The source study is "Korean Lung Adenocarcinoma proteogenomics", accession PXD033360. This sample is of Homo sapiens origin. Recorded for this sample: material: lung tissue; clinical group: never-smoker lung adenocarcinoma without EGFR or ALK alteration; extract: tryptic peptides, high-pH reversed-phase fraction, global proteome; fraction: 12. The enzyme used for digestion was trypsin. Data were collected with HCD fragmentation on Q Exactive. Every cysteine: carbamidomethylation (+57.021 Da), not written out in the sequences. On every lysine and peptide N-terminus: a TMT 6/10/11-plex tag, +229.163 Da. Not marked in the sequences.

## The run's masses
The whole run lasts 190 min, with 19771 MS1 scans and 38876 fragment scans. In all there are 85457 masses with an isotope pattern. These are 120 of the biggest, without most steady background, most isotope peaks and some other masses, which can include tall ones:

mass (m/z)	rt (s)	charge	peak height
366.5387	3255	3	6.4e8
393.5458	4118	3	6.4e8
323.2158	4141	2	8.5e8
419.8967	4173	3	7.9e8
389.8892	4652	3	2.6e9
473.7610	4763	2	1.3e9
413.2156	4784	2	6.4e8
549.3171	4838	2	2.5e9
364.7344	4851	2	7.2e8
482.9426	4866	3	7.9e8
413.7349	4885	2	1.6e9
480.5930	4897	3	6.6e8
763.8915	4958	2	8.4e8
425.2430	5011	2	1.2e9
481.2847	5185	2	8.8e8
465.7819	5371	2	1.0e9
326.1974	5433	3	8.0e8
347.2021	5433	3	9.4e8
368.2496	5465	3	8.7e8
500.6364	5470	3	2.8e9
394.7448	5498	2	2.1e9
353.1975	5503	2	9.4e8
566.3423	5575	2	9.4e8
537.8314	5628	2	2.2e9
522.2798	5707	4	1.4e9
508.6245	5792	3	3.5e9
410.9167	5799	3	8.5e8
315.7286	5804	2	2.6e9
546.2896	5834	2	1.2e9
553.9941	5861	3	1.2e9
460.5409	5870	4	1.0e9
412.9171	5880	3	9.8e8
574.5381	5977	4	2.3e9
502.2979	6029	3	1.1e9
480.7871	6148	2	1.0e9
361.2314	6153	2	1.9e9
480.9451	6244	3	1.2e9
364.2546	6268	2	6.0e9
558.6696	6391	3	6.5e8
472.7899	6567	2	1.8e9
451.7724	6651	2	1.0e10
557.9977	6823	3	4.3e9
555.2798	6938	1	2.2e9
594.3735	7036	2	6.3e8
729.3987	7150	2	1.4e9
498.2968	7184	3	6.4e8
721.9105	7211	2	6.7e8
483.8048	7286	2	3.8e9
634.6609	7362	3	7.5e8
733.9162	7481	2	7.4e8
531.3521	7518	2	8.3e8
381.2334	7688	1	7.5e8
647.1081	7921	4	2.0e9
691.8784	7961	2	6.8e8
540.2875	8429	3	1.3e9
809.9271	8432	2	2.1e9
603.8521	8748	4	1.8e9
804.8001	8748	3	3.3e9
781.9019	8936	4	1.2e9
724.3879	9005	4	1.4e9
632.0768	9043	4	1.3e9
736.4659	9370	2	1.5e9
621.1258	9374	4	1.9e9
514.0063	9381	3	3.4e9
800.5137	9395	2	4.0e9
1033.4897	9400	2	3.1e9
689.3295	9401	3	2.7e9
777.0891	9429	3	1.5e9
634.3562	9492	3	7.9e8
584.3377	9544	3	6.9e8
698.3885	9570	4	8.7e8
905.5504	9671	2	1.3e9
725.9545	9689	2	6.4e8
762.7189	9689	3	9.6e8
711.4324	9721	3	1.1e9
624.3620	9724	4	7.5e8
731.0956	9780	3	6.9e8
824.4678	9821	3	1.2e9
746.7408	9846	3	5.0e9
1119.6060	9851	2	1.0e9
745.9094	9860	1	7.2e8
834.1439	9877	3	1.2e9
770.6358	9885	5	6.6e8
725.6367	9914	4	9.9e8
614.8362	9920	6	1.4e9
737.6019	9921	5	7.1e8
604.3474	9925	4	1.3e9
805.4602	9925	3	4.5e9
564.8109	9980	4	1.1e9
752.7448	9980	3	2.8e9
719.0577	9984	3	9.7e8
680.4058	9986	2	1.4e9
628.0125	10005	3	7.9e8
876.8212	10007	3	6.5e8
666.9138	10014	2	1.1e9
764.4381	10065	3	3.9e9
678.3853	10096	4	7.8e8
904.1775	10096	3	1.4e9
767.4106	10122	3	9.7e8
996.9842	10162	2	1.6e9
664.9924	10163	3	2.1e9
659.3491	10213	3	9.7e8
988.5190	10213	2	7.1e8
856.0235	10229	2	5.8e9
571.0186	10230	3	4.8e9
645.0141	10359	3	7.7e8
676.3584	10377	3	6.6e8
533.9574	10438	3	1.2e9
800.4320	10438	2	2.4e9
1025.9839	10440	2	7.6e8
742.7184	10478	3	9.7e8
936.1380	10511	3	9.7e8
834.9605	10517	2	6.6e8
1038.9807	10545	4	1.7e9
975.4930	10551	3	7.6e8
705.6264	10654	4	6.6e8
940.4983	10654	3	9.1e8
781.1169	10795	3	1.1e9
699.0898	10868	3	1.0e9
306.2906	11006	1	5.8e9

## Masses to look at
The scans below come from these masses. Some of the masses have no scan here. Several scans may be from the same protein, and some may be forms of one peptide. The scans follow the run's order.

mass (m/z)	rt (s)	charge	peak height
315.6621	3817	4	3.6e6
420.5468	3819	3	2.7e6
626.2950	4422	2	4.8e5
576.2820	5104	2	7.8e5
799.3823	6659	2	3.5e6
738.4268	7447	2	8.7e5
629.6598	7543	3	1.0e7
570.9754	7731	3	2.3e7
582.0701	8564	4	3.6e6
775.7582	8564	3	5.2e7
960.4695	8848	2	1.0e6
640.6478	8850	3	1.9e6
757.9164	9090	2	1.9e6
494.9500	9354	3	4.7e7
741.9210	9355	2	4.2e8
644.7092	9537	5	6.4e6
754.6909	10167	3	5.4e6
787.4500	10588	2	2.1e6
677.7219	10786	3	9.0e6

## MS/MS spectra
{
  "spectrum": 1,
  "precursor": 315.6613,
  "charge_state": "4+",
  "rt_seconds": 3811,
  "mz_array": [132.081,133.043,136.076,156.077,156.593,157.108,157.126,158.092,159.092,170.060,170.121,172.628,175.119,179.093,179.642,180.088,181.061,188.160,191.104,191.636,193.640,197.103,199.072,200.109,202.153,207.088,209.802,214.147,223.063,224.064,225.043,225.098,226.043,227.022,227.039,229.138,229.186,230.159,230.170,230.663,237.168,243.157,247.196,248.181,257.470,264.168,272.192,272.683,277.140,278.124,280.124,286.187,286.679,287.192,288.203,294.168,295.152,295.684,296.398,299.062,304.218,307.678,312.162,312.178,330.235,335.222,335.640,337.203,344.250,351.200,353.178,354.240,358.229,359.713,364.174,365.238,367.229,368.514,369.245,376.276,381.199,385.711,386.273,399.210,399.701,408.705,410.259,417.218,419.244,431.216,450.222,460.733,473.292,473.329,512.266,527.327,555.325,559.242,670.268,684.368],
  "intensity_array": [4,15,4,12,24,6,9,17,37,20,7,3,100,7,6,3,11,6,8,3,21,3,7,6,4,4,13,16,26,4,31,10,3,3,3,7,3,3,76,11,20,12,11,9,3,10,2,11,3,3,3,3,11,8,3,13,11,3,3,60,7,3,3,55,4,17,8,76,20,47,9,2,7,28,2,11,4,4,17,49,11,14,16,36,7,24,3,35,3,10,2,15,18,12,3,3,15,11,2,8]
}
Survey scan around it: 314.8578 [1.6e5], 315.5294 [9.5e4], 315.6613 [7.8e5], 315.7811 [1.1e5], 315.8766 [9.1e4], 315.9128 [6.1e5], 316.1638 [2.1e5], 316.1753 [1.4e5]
Ion assignments: y1 +R at 175.119, y2 +H at 312.178, y2++ at 156.593, y3 +S at 399.210, y3++ at 200.109, y4 +C at 559.242, y4++ at 280.124, b1 +R at 386.273, b1++ at 193.640, b2++ +W at 286.679, b3++ +E at 351.200, b4++ +C at 431.216, y1-H2O at 157.108, y1-NH3 at 158.092, y2-H2O at 294.168, y2-NH3 at 295.152, y3-H2O at 381.199, y3-H2O++ at 191.104, y5-H2O at 670.268, y5-H2O++ at 335.640, b2-NH3 at 555.325, b3-NH3 at 684.368, imm C(cam) at 133.043, imm W at 159.092, intact tag at 230.170
Match: RWECSHR
Reliability: 99%
Protein: Mucin-5B (MUC5B, Q9HC84)

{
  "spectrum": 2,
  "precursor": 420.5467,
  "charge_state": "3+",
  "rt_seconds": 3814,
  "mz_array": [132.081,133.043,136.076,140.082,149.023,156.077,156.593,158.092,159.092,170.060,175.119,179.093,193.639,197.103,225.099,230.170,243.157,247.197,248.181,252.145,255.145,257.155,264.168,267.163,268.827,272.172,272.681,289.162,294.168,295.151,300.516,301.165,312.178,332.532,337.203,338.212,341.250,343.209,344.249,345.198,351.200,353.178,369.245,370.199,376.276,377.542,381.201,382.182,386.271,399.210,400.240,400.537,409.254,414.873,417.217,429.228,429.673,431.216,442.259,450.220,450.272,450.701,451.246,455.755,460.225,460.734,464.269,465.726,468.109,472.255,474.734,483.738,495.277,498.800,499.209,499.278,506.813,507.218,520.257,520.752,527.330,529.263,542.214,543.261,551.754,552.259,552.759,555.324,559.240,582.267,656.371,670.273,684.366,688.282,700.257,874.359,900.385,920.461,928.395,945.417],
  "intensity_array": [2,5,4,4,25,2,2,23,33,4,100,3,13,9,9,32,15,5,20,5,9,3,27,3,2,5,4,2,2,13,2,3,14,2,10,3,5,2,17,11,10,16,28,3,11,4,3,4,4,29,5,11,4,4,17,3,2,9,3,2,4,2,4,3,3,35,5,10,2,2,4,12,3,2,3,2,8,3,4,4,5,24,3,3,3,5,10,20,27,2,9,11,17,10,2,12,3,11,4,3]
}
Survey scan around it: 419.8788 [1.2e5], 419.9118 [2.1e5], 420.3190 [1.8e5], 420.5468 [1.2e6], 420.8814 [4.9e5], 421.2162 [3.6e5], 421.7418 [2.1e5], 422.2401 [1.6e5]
The same neutral mass as scan 1, in a different charge state and at about the same time. Shared peaks include scan 1's b1++, b3++, b4++, y1, y2, y2++, y3 and y4.
Ion assignments: y1 +R at 175.119, y2 +H at 312.178, y2++ at 156.593, y3 +S at 399.210, y4 +C at 559.240, y5 +E at 688.282, y6 +W at 874.359, b1 +R at 386.271, b1++ at 193.639, b3++ +WE at 351.200, b4++ +C at 431.216, b5++ +S at 474.734, b6++ +H at 543.261, y1-NH3 at 158.092, y2-H2O at 294.168, y2-NH3 at 295.151, y3-H2O at 381.201, y3-NH3 at 382.182, y4-NH3 at 542.214, y5-H2O at 670.273, b2-NH3 at 555.324, b3-NH3 at 684.366, b5-H2O++ at 465.726, parent-NH3+++ at 414.873, SH-CO internal at 197.103, SH internal at 225.099, imm C(cam) at 133.043, imm W at 159.092, intact tag at 230.170
Match: RWECSHR
Reliability: 99%
Protein: Mucin-5B (MUC5B, Q9HC84)

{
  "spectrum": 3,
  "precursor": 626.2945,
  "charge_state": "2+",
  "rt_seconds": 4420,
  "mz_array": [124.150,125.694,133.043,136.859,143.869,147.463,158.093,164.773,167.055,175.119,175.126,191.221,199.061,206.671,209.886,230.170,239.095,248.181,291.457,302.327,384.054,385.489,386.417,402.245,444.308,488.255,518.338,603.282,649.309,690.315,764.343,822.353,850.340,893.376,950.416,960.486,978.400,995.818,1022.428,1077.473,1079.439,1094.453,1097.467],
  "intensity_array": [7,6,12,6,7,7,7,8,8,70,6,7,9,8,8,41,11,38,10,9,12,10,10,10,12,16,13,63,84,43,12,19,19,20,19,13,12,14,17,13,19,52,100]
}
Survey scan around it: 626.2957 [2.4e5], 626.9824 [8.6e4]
Ion assignments: y1 +R at 175.119, y3 +QV at 402.245, y5 +SC at 649.309, y6 +D at 764.343, y7 +E at 893.376, b2 +EE at 488.255, b3 +D at 603.282, b4 +S at 690.315, b5 +C at 850.340, b6 +Q at 978.400, b7 +V at 1077.473, y1-NH3 at 158.093, a5 at 822.353, imm C(cam) at 133.043, intact tag at 230.170
Match: EEDSCQVR
Reliability: 99%
Protein: Mucin-5B (MUC5B, Q9HC84)

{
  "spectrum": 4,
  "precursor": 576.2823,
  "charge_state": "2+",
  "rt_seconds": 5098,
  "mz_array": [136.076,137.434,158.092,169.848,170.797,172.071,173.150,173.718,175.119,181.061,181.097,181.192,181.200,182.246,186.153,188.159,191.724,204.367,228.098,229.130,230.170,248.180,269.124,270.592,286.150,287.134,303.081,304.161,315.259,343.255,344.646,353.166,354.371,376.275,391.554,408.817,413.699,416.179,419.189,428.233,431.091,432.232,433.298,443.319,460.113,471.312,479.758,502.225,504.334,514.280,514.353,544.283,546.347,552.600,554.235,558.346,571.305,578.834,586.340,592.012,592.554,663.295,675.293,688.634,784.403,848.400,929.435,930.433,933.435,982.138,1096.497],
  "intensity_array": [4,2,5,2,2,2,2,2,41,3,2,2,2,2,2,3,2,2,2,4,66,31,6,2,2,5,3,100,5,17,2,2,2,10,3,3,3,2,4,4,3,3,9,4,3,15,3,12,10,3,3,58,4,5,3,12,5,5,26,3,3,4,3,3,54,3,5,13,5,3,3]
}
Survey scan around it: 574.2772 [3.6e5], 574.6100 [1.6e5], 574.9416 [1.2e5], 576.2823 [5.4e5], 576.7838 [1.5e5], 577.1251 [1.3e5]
Ion assignments: y1 +R at 175.119, y2 +E at 304.161, y3 +D at 419.189, b1 +L at 343.255, b2 +Q at 471.312, b3 +D at 586.340, b5 +M[+15.9949]D at 848.400, y1-NH3 at 158.092, y2-H2O at 286.150, y2-NH3 at 287.134, y4-CH4SO at 502.225, b5-CH4SO at 784.403, a1 at 315.259, a2 at 443.319, a3 at 558.346, parent-CH4SO++ at 544.283, intact tag at 230.170
Match: LQDM[+15.9949]DER
Reliability: 99%
Protein: Cdc42-interacting protein 4 (TRIP10, Q15642)

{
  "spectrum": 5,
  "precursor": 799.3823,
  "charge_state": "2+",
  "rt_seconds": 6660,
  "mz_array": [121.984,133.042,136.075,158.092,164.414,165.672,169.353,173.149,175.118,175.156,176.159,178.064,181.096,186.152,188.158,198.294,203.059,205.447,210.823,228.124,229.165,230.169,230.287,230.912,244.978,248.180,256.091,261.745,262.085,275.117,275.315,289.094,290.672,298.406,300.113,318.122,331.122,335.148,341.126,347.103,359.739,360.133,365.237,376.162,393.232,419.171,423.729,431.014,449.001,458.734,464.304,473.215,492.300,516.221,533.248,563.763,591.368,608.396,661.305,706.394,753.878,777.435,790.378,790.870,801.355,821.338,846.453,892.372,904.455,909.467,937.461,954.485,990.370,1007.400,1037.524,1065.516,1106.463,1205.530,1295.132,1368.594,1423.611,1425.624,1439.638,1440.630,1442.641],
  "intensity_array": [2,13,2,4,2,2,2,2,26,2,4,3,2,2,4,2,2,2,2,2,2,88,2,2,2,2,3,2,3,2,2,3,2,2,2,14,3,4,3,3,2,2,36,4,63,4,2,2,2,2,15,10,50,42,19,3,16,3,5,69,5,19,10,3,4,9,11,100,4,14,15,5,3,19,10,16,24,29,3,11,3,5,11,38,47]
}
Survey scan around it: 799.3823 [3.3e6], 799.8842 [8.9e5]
Ion assignments: y1 +R at 175.118, y2 +C at 335.148, y4 +PT at 533.248, y5 +Q at 661.305, y6 +C at 821.338, y7 +A at 892.372, y8 +D at 1007.400, y9 +V at 1106.463, y10 +V at 1205.530, b1 +Y at 393.232, b2 +V at 492.300, b3 +V at 591.368, b4 +D at 706.394, b5 +A at 777.435, b6 +C at 937.461, b7 +Q at 1065.516, y1-NH3 at 158.092, y2-NH3 at 318.122, y3-NH3 at 419.171, y4-NH3 at 516.221, y8-NH3 at 990.370, a1 at 365.237, a2 at 464.304, a6 at 909.467, a7 at 1037.524, parent-H2O++ at 790.378, parent-NH3++ at 790.870, TC internal at 262.085, CQ internal at 289.094, DAC internal at 347.103, ACQ internal at 360.133, imm C(cam) at 133.042, imm Y at 136.075, intact tag at 230.169
Match: YVVDACQPTCR
Reliability: 90%
Protein: Mucin-5B (MUC5B, Q9HC84)

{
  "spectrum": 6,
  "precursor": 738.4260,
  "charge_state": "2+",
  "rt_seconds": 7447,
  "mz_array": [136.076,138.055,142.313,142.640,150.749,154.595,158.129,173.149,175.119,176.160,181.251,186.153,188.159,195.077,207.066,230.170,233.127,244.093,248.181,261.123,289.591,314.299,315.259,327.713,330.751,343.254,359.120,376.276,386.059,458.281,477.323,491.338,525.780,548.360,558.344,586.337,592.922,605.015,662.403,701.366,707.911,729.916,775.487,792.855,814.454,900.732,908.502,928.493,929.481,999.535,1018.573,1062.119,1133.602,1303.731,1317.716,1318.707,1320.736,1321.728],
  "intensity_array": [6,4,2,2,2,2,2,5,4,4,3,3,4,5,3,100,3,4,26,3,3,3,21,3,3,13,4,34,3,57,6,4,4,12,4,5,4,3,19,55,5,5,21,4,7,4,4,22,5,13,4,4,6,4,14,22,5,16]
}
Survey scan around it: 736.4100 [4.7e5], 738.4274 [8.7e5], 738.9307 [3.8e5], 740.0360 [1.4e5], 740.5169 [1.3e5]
Ion assignments: y1 +K at 376.276, y2 +T at 477.323, y3 +A at 548.360, y4 +N at 662.403, y5 +I at 775.487, y7 +QD at 1018.573, y8 +D at 1133.602, b1 +L at 343.254, b2 +D at 458.281, b3 +Q at 586.337, b4 +D at 701.366, b5 +I at 814.454, b6 +N at 928.493, b7 +A at 999.535, a1 at 315.259, a3 at 558.344, parent-NH3++ at 729.916, DQ internal at 244.093, DQD internal at 359.120, intact tag at 230.170
Match: LDQDINATK
Reliability: 99%
Protein: Cdc42-interacting protein 4 (TRIP10, Q15642)

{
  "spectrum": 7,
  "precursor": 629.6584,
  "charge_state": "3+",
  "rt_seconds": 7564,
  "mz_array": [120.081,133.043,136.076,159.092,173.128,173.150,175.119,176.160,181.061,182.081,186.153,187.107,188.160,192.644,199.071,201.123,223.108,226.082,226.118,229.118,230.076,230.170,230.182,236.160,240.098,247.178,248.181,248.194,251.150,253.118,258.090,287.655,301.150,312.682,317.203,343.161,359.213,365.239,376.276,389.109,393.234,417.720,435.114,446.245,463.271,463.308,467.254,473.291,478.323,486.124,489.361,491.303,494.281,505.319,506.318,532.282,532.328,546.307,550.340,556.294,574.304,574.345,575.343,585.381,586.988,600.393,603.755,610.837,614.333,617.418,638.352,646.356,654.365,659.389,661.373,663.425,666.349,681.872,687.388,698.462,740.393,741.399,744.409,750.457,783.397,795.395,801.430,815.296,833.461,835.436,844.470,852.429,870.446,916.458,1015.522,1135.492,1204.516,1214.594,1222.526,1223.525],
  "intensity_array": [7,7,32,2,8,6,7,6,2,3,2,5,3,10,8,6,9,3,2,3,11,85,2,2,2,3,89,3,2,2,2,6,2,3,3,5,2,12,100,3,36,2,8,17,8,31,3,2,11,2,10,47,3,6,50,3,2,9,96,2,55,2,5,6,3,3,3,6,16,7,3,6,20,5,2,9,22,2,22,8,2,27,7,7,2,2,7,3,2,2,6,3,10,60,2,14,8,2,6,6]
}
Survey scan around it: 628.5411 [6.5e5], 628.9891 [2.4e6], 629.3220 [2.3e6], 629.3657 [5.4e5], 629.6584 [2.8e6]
Ion assignments: y1 +K at 376.276, y2 +D at 491.303, y3 +Y at 654.365, y4 +S at 741.399, y5 +E at 870.446, b1 +S at 317.203, b2 +E at 446.245, b3 +Q at 574.304, b4 +L at 687.388, b5 +G at 744.409, b6 +G at 801.430, b7 +D at 916.458, b8 +V at 1015.522, y2-H2O at 473.291, y5-H2O at 852.429, b3-H2O at 556.294, a3 at 546.307, a4 at 659.389, GGD internal at 230.076, LGGD internal at 343.161, imm Y at 136.076, intact tag at 230.170
Match: SEQLGGDVESYDK at M+2
Reliability: 99%
Protein: Mucin-5B (MUC5B, Q9HC84)

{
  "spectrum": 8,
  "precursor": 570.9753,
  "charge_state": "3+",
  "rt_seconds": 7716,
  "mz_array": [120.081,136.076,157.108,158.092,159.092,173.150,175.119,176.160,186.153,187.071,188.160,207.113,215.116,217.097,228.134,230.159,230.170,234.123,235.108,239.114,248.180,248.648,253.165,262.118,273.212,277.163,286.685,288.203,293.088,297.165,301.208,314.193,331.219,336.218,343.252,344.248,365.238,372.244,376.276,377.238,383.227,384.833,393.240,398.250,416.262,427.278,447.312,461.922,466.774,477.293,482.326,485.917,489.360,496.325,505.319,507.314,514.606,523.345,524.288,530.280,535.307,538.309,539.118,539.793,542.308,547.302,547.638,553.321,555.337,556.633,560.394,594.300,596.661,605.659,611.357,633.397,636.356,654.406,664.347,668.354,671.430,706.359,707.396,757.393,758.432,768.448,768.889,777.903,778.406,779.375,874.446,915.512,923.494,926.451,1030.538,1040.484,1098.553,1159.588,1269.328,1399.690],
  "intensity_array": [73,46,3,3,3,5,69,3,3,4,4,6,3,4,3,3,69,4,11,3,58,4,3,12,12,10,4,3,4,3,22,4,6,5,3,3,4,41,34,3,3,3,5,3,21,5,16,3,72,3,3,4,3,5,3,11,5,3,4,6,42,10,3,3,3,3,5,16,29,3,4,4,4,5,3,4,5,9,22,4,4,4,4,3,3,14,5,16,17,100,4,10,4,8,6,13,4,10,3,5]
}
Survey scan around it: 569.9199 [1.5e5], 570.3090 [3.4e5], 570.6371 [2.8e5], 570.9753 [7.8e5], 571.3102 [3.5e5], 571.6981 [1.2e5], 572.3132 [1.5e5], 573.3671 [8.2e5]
Ion assignments: y1 +R at 175.119, y2 +R at 331.219, y4++ +QL at 286.685, y5 +V at 671.430, y5++ at 336.218, y6++ +N at 393.240, y7++ +F at 466.774, y8++ +D at 524.288, b1 +A at 301.208, b2 +A at 372.244, b3 +Y at 535.307, b4 +E at 664.347, b5 +D at 779.375, b6 +F at 926.451, b7 +N at 1040.484, y1-H2O at 157.108, y1-NH3 at 158.092, y2-NH3 at 314.193, y3-NH3 at 427.278, y4-NH3 at 555.337, y5-NH3 at 654.406, y6-NH3 at 768.448, y7-NH3 at 915.512, y8-NH3 at 1030.538, y9-NH3 at 1159.588, a1 at 273.212, a2 at 344.248, a3 at 507.314, a4 at 636.356, AY-CO internal at 207.113, VQ internal at 228.134, FN-CO internal at 234.123, AY internal at 235.108, FN internal at 262.118, QLR internal at 398.250, imm F at 120.081, imm Y at 136.076, intact tag at 230.170
Match: AAYEDFNVQLRR
Reliability: 99%
Protein: Mucin-5B (MUC5B, Q9HC84)

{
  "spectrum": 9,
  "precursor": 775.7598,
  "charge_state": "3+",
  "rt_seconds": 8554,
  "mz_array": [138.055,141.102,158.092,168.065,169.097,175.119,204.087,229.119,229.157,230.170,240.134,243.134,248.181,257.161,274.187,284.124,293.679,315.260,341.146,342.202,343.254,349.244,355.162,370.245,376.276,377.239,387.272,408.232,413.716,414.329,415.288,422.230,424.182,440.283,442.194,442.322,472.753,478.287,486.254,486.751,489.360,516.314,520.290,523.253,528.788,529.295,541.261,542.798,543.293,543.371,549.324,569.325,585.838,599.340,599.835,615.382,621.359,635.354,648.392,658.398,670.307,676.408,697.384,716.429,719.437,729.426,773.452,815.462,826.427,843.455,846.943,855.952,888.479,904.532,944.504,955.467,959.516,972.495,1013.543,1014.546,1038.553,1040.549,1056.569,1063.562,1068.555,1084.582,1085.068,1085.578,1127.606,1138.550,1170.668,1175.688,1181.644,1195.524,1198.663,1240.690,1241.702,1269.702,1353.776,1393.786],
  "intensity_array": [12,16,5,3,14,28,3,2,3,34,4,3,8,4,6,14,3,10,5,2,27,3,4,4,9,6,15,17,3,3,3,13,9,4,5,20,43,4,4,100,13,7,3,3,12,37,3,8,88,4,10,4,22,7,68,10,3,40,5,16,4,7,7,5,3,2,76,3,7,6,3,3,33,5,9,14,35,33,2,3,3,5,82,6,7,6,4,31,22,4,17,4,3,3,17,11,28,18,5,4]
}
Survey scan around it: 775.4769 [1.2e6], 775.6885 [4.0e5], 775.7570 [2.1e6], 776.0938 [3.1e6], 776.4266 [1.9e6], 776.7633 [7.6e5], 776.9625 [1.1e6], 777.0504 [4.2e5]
Ion assignments: y1 +R at 175.119, y2 +V at 274.187, y3 +L at 387.272, y4 +E at 516.314, y5 +V at 615.382, y6 +T at 716.429, y7 +G at 773.452, y8 +D at 888.479, y9 +A at 959.516, y10 +P at 1056.569, y10++ at 528.788, y11 +A at 1127.606, y12 +L at 1240.690, y13 +L at 1353.776, b2++ +AR at 229.157, b3++ +E at 293.679, b5 +QE at 843.455, b5++ at 422.230, b6 +E at 972.495, b6++ at 486.751, b7 +L at 1085.578, b7++ at 543.293, b8 +L at 1198.663, b8++ at 599.835, b9 +A at 1269.702, b9++ at 635.354, b14++ at 855.952, y1-NH3 at 158.092, y2-NH3 at 257.161, y3-NH3 at 370.245, y10-H2O at 1038.553, b2-NH3 at 440.283, b3-NH3 at 569.325, b4-NH3 at 697.384, b5-NH3 at 826.427, b5-NH3++ at 413.716, b6-NH3 at 955.467, b7-NH3 at 1068.555, b8-NH3 at 1181.644, b14-H2O++ at 846.943, a5 at 815.462, a6 at 944.504, a8 at 1170.668, a9 at 1241.702, AP-CO internal at 141.102, AP internal at 169.097, VE internal at 229.119, APA internal at 240.134, EL internal at 243.134, PAD internal at 284.124, PADG internal at 341.146, VEL internal at 342.202, APAD internal at 355.162, PADGT internal at 442.194, PADGTV internal at 541.261, intact tag at 230.170
Match: AREQEELLAPADGTVELVR
Reliability: 99%
Protein: Thymidine phosphorylase (TYMP, P19971)
Probable second peptide in the scan: FTAVAQTDLK, 2+, precursor 776.46. Ions: y1 at 376.276, b2 at 478.287, y2 at 489.360, b3 at 549.324, b4 at 648.392, y6 at 904.532, b8 at 1063.562, y9 at 1175.688

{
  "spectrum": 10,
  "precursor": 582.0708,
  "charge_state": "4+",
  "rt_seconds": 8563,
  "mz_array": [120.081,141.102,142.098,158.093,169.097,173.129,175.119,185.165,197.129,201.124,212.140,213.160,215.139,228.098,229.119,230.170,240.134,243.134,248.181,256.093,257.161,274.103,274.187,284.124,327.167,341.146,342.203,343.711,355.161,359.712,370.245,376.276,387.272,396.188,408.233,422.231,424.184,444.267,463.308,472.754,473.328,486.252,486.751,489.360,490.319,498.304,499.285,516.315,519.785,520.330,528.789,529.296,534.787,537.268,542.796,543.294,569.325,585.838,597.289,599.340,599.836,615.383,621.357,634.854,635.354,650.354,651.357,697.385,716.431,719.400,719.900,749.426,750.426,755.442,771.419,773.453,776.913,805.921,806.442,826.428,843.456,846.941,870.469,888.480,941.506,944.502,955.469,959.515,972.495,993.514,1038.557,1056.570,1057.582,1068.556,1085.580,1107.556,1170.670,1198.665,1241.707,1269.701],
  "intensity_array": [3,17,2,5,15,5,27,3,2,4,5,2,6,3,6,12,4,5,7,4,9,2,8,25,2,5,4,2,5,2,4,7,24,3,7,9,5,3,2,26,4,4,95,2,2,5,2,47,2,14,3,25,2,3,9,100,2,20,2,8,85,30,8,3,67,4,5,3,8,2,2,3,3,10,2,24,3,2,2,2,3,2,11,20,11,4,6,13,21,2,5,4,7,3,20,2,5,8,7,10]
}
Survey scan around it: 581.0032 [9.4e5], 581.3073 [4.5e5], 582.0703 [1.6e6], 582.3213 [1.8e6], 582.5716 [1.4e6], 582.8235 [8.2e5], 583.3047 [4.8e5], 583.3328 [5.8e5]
Same neutral mass as scan 9, in a different charge state and at about the same time. Shared peaks include that scan's y4, y5, y6, y7, y8, y9, y10 and y10++.
Ion assignments: y1 +R at 175.119, y2 +V at 274.187, y3 +L at 387.272, y4 +E at 516.315, y5 +V at 615.383, y6 +T at 716.431, y7 +G at 773.453, y8 +D at 888.480, y9 +A at 959.515, y10 +P at 1056.570, y10++ at 528.789, y15++ at 806.442, y16++ +Q at 870.469, b5 at 843.456, b5++ at 422.231, b6 +E at 972.495, b6++ at 486.751, b7 +L at 1085.580, b7++ at 543.294, b8 +L at 1198.665, b8++ at 599.836, b9 +A at 1269.701, b9++ at 635.354, b11++ +PA at 719.400, b12++ +D at 776.913, y1-NH3 at 158.093, y2-NH3 at 257.161, y3-NH3 at 370.245, y4-H2O at 498.304, y4-NH3 at 499.285, y7-H2O at 755.442, y9-H2O at 941.506, y10-H2O at 1038.557, y10-H2O++ at 519.785, b3-NH3 at 569.325, b4-NH3 at 697.385, b5-NH3 at 826.428, b6-NH3 at 955.469, b7-NH3 at 1068.556, b14-H2O++ at 846.941, a6 at 944.502, a7 at 1057.582, a8 at 1170.670, a9 at 1241.707, AP-CO internal at 141.102, AP internal at 169.097, TV-CO internal at 173.129, LV-CO internal at 185.165, TV internal at 201.124, LV internal at 213.160, EL-CO internal at 215.139, VE internal at 229.119, APA internal at 240.134, EL internal at 243.134, DGT-H2O internal at 256.093, DGT internal at 274.103, PAD internal at 284.124, PADG internal at 341.146, VEL internal at 342.203, APAD internal at 355.161, intact tag at 230.170, b11++ isotope at 719.900
Match: AREQEELLAPADGTVELVR
Reliability: 99%
Protein: Thymidine phosphorylase (TYMP, P19971)

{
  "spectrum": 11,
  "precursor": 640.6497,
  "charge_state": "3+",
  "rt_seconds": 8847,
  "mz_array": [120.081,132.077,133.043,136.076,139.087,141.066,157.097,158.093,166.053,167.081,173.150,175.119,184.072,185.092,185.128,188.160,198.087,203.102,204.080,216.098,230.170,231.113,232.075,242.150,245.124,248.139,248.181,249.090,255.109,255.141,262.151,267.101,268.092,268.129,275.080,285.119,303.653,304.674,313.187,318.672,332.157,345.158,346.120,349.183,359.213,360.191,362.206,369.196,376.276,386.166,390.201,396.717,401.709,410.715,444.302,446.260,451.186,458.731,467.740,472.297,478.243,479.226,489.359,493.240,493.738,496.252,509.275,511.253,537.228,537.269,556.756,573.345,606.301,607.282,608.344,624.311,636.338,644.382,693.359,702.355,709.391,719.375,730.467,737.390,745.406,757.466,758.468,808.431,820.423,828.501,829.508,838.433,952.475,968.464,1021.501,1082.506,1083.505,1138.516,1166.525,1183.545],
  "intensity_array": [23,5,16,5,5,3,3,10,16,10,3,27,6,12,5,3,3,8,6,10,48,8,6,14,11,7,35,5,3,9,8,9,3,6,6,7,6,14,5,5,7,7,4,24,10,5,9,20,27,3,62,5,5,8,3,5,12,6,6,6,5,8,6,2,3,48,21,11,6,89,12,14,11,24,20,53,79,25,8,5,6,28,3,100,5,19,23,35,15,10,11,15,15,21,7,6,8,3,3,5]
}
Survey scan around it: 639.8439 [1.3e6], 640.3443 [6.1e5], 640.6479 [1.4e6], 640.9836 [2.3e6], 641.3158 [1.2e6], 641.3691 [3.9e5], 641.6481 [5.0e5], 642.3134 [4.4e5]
Ion assignments: y1 +R at 175.119, y2 +S at 262.151, y3 +S at 349.183, y4 +F at 496.252, y5 +Q at 624.311, y7 +AL at 808.431, y8 +C at 968.464, y9 +N at 1082.506, b1 +C at 390.201, b2 +F at 537.269, b3 +V at 636.338, b4 +T at 737.390, b5 +T at 838.433, b6 +N at 952.475, b8 +CA at 1183.545, y1-NH3 at 158.093, y2-NH3 at 245.124, y3-NH3 at 332.157, y4-H2O at 478.243, y4-NH3 at 479.226, y5-H2O at 606.301, y5-NH3 at 607.282, y5-H2O++ at 303.653, b4-H2O at 719.375, b5-H2O at 820.423, b8-NH3 at 1166.525, a1 at 362.206, a2 at 509.275, a3 at 608.344, a4 at 709.391, TT-H2O internal at 185.092, AL internal at 185.128, TN-H2O internal at 198.087, TT internal at 203.102, CA-CO internal at 204.080, TN internal at 216.098, CA internal at 232.075, LQ internal at 242.150, NC internal at 275.080, ALQ internal at 313.187, CAL internal at 345.158, NCA internal at 346.120, imm F at 120.081, imm C(cam) at 133.043, intact tag at 230.170, y9 isotope at 1083.505
Match: CFVTTNCALQFSSR
Reliability: 99%
Protein: DnaJ homolog subfamily C member 11 (DNAJC11, Q9NVH1)

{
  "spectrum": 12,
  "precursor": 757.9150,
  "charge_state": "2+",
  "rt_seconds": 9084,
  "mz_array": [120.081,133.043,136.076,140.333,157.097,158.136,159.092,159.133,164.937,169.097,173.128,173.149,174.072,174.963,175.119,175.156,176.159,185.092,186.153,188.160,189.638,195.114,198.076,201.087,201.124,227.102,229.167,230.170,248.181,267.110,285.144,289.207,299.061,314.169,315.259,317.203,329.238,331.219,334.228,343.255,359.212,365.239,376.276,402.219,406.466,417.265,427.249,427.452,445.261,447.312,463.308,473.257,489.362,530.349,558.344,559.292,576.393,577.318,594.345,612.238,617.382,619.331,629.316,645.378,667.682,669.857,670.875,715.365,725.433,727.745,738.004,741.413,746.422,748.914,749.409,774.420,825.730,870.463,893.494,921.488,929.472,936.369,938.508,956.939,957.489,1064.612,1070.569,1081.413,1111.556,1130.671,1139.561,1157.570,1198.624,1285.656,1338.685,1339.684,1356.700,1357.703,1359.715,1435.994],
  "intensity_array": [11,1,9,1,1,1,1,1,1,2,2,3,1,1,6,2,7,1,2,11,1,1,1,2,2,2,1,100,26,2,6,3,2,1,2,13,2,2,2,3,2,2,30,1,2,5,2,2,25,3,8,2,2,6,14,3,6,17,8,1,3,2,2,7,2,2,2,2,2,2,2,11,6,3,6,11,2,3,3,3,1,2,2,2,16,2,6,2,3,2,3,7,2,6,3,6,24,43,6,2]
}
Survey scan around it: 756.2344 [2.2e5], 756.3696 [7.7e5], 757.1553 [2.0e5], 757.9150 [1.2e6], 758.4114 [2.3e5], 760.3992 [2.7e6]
Ion assignments: y1 +K at 376.276, y2 +W[+31.9898] at 594.345, y3 +F at 741.413, y4 +E at 870.463, y5 +S at 957.489, y6 +L at 1070.569, y7 +Q at 1198.624, b1 +S at 317.203, b2 +Q at 445.261, b3 +L at 558.344, b4 +S at 645.378, b5 +E at 774.420, b6 +F at 921.488, b7 +W[+31.9898] at 1139.561, y2-NH3 at 577.318, b2-H2O at 427.249, a1 at 289.207, a2 at 417.265, a3 at 530.349, a4 at 617.382, a5 at 746.422, a6 at 893.494, a7 at 1111.556, parent-H2O++ at 748.914, parent-NH3++ at 749.409, imm F at 120.081, imm W at 159.092, intact tag at 230.170
Match: SQLSEFW[+31.9898]K
Reliability: 90%
Protein: Cathepsin E (CTSE, P14091)

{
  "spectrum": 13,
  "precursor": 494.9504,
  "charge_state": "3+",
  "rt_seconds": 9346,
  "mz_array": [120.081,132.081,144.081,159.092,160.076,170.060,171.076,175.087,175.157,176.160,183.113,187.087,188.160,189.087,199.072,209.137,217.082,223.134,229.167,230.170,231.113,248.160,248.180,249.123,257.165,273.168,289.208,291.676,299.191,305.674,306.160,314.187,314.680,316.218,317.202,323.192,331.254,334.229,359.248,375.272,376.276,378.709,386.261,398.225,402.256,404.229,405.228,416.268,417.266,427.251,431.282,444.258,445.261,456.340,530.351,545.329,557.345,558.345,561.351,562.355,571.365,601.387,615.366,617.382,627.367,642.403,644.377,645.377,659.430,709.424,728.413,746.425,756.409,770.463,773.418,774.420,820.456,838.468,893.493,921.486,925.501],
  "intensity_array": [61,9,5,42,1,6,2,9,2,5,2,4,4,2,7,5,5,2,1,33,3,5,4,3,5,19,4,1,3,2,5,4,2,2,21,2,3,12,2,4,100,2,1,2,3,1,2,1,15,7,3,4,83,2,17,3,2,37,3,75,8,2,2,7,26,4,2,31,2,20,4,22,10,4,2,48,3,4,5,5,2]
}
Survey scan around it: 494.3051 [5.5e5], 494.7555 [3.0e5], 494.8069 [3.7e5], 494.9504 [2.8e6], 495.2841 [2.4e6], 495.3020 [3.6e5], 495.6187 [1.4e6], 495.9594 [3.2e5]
Relative to scan 12, this peptide measures about 31.99 Da lighter. Shared peaks include scan 12's b1, b2, b3, b4, b5, b6 and y1. Moved by the same mass: that scan's y2 to 562.355, y3 to 709.424, y4 to 838.468, y5 to 925.501.
Ion assignments: y1 +K at 376.276, y2 +W at 562.355, y3 +F at 709.424, y4 +E at 838.468, y5 +S at 925.501, b1 +S at 317.202, b2 +Q at 445.261, b3 +L at 558.345, b4 +S at 645.377, b5 +E at 774.420, b6 +F at 921.486, y1-NH3 at 359.248, y2-NH3 at 545.329, y2-NH3++ at 273.168, y4-H2O at 820.456, b2-H2O at 427.251, b4-H2O at 627.367, b5-H2O at 756.409, a1 at 289.208, a2 at 417.266, a3 at 530.351, a4 at 617.382, a5 at 746.425, a6 at 893.493, SE-CO internal at 189.087, SE-H2O internal at 199.072, SE internal at 217.082, imm F at 120.081, imm W at 159.092, intact tag at 230.170
Match: SQLSEFWK
Reliability: 99%
Protein: Cathepsin E (CTSE, P14091)

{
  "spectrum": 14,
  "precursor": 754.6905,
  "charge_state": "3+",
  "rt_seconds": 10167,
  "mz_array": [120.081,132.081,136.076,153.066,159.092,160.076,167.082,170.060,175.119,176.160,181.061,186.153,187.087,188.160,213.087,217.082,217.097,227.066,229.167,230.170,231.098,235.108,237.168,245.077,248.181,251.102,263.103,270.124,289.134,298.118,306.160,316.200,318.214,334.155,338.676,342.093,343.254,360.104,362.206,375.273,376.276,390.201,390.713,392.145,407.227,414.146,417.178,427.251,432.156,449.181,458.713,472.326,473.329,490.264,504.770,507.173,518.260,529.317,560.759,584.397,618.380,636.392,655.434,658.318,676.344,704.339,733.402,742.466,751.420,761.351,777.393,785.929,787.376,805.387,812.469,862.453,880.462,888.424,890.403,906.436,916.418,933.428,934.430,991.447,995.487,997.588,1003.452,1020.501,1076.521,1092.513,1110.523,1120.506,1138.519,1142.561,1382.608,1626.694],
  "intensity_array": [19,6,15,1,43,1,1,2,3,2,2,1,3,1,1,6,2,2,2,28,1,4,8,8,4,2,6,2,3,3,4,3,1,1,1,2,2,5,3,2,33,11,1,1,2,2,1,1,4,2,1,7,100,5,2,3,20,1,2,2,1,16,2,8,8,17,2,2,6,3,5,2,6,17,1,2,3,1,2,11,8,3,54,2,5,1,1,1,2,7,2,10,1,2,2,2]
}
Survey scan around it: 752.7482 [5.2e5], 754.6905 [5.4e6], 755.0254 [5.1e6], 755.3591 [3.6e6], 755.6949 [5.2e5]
Ion assignments: y1 +K at 376.276, y2 +P at 473.329, y2++ at 237.168, y3 +Y at 636.392, y4 +D at 751.420, y5 +E at 880.462, y6 +D at 995.487, y7 +F at 1142.561, b1 +C at 390.201, b2 +Q at 518.260, b3 +W at 704.339, b4 +T at 805.387, b5 +E at 934.430, b6 +W at 1120.506, b8 +FD at 1382.608, y3-H2O at 618.380, y4-H2O at 733.402, y5-H2O at 862.453, b4-H2O at 787.376, b5-H2O at 916.418, a1 at 362.206, a2 at 490.264, a3 at 676.344, a4 at 777.393, a5 at 906.436, a6 at 1092.513, TE-H2O internal at 213.087, DE-CO internal at 217.082, DE-H2O internal at 227.066, TE internal at 231.098, FD-CO internal at 235.108, DE internal at 245.077, FD internal at 263.103, WF-CO internal at 306.160, WF internal at 334.155, DED-H2O internal at 342.093, DED internal at 360.104, FDE internal at 392.145, WTE internal at 417.178, WFD internal at 449.181, FDED internal at 507.173, imm F at 120.081, imm Y at 136.076, imm W at 159.092, intact tag at 230.170
Match: CQWTEWFDEDYPK
Reliability: 99%
Protein: Mucin-5B (MUC5B, Q9HC84)

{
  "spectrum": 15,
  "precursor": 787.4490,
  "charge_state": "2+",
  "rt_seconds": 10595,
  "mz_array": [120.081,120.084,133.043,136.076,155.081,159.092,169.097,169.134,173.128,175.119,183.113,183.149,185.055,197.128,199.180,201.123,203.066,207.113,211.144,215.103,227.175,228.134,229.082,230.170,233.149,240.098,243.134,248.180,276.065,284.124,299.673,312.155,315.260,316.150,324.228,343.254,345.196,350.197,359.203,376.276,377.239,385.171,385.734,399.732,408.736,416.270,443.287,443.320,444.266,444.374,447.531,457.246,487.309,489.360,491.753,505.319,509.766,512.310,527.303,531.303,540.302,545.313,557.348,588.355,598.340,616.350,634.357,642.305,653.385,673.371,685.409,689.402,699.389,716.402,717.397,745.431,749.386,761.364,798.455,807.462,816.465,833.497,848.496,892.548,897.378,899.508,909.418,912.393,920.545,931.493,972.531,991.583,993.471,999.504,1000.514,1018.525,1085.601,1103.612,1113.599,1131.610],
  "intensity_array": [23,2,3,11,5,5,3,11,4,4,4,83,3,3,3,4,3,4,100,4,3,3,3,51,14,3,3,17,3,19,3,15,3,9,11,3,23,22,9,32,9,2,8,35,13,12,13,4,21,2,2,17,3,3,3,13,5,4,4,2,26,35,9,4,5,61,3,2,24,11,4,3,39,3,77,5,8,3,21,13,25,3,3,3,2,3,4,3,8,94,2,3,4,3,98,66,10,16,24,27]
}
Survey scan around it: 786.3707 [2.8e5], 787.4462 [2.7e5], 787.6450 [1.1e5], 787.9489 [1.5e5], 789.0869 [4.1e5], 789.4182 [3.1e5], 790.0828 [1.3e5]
Ion assignments: y2 +IT at 233.149, y4 +PL at 443.287, b1 +D at 345.196, b2 +V at 444.266, b3 +T at 545.313, b4 +A at 616.350, b5 +T at 717.397, b6 +V at 816.465, b7 +D at 931.493, b8 +S at 1018.525, b9 +L at 1131.610, b3-H2O at 527.303, b4-H2O at 598.340, b5-H2O at 699.389, b6-H2O at 798.455, b8-H2O at 1000.514, b9-H2O at 1113.599, a2 at 416.270, a4 at 588.355, a5 at 689.402, a9 at 1103.612, VT-CO internal at 173.128, VT-H2O internal at 183.113, LP-CO internal at 183.149, DS-H2O internal at 185.055, LI-CO internal at 199.180, VT internal at 201.123, DS internal at 203.066, LP internal at 211.144, VD internal at 215.103, LI internal at 227.175, TVD internal at 316.150, LPL internal at 324.228, intact tag at 230.170
Match: DVTATVDSLPLIT
Reliability: 99%
Protein: Thymidine phosphorylase (TYMP, P19971)

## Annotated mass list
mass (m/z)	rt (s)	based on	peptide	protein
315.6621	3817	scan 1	RWECSHR	MUC5B
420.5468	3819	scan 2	RWECSHR	MUC5B
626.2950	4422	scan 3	EEDSCQVR	MUC5B
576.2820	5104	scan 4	LQDM[+15.9949]DER	TRIP10
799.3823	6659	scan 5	YVVDACQPTCR	MUC5B
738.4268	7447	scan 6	LDQDINATK	TRIP10
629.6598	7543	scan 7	SEQLGGDVESYDK at M+2	MUC5B
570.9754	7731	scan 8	AAYEDFNVQLRR	MUC5B
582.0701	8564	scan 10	AREQEELLAPADGTVELVR	TYMP
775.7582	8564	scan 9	AREQEELLAPADGTVELVR	TYMP
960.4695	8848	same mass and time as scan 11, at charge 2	CFVTTNCALQFSSR	DNAJC11
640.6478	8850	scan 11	CFVTTNCALQFSSR	DNAJC11
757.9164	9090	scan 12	SQLSEFW[+31.9898]K	CTSE
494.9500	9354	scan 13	SQLSEFWK	CTSE
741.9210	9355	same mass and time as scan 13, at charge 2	SQLSEFWK	CTSE
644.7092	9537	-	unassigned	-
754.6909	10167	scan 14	CQWTEWFDEDYPK	MUC5B
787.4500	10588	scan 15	DVTATVDSLPLIT	TYMP
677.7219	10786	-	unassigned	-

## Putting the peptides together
- Scans 1, 2, 3, 5, 7, 8 and 14: 6 peptides of Mucin-5B (MUC5B, Q9HC84). These scans cover residues 109-120, 703-713, 883-889, 1507-1532 and 5654-5661 of its 5762 residues.
- Scans 4 and 6: 2 peptides of Cdc42-interacting protein 4 (TRIP10, Q15642). These scans cover residues 158-166 and 216-222 of its 601 residues.
- Scans 9, 10 and 15: 2 peptides of Thymidine phosphorylase (TYMP, P19971). These scans cover residues 203-215 and 375-393 of its 482 residues.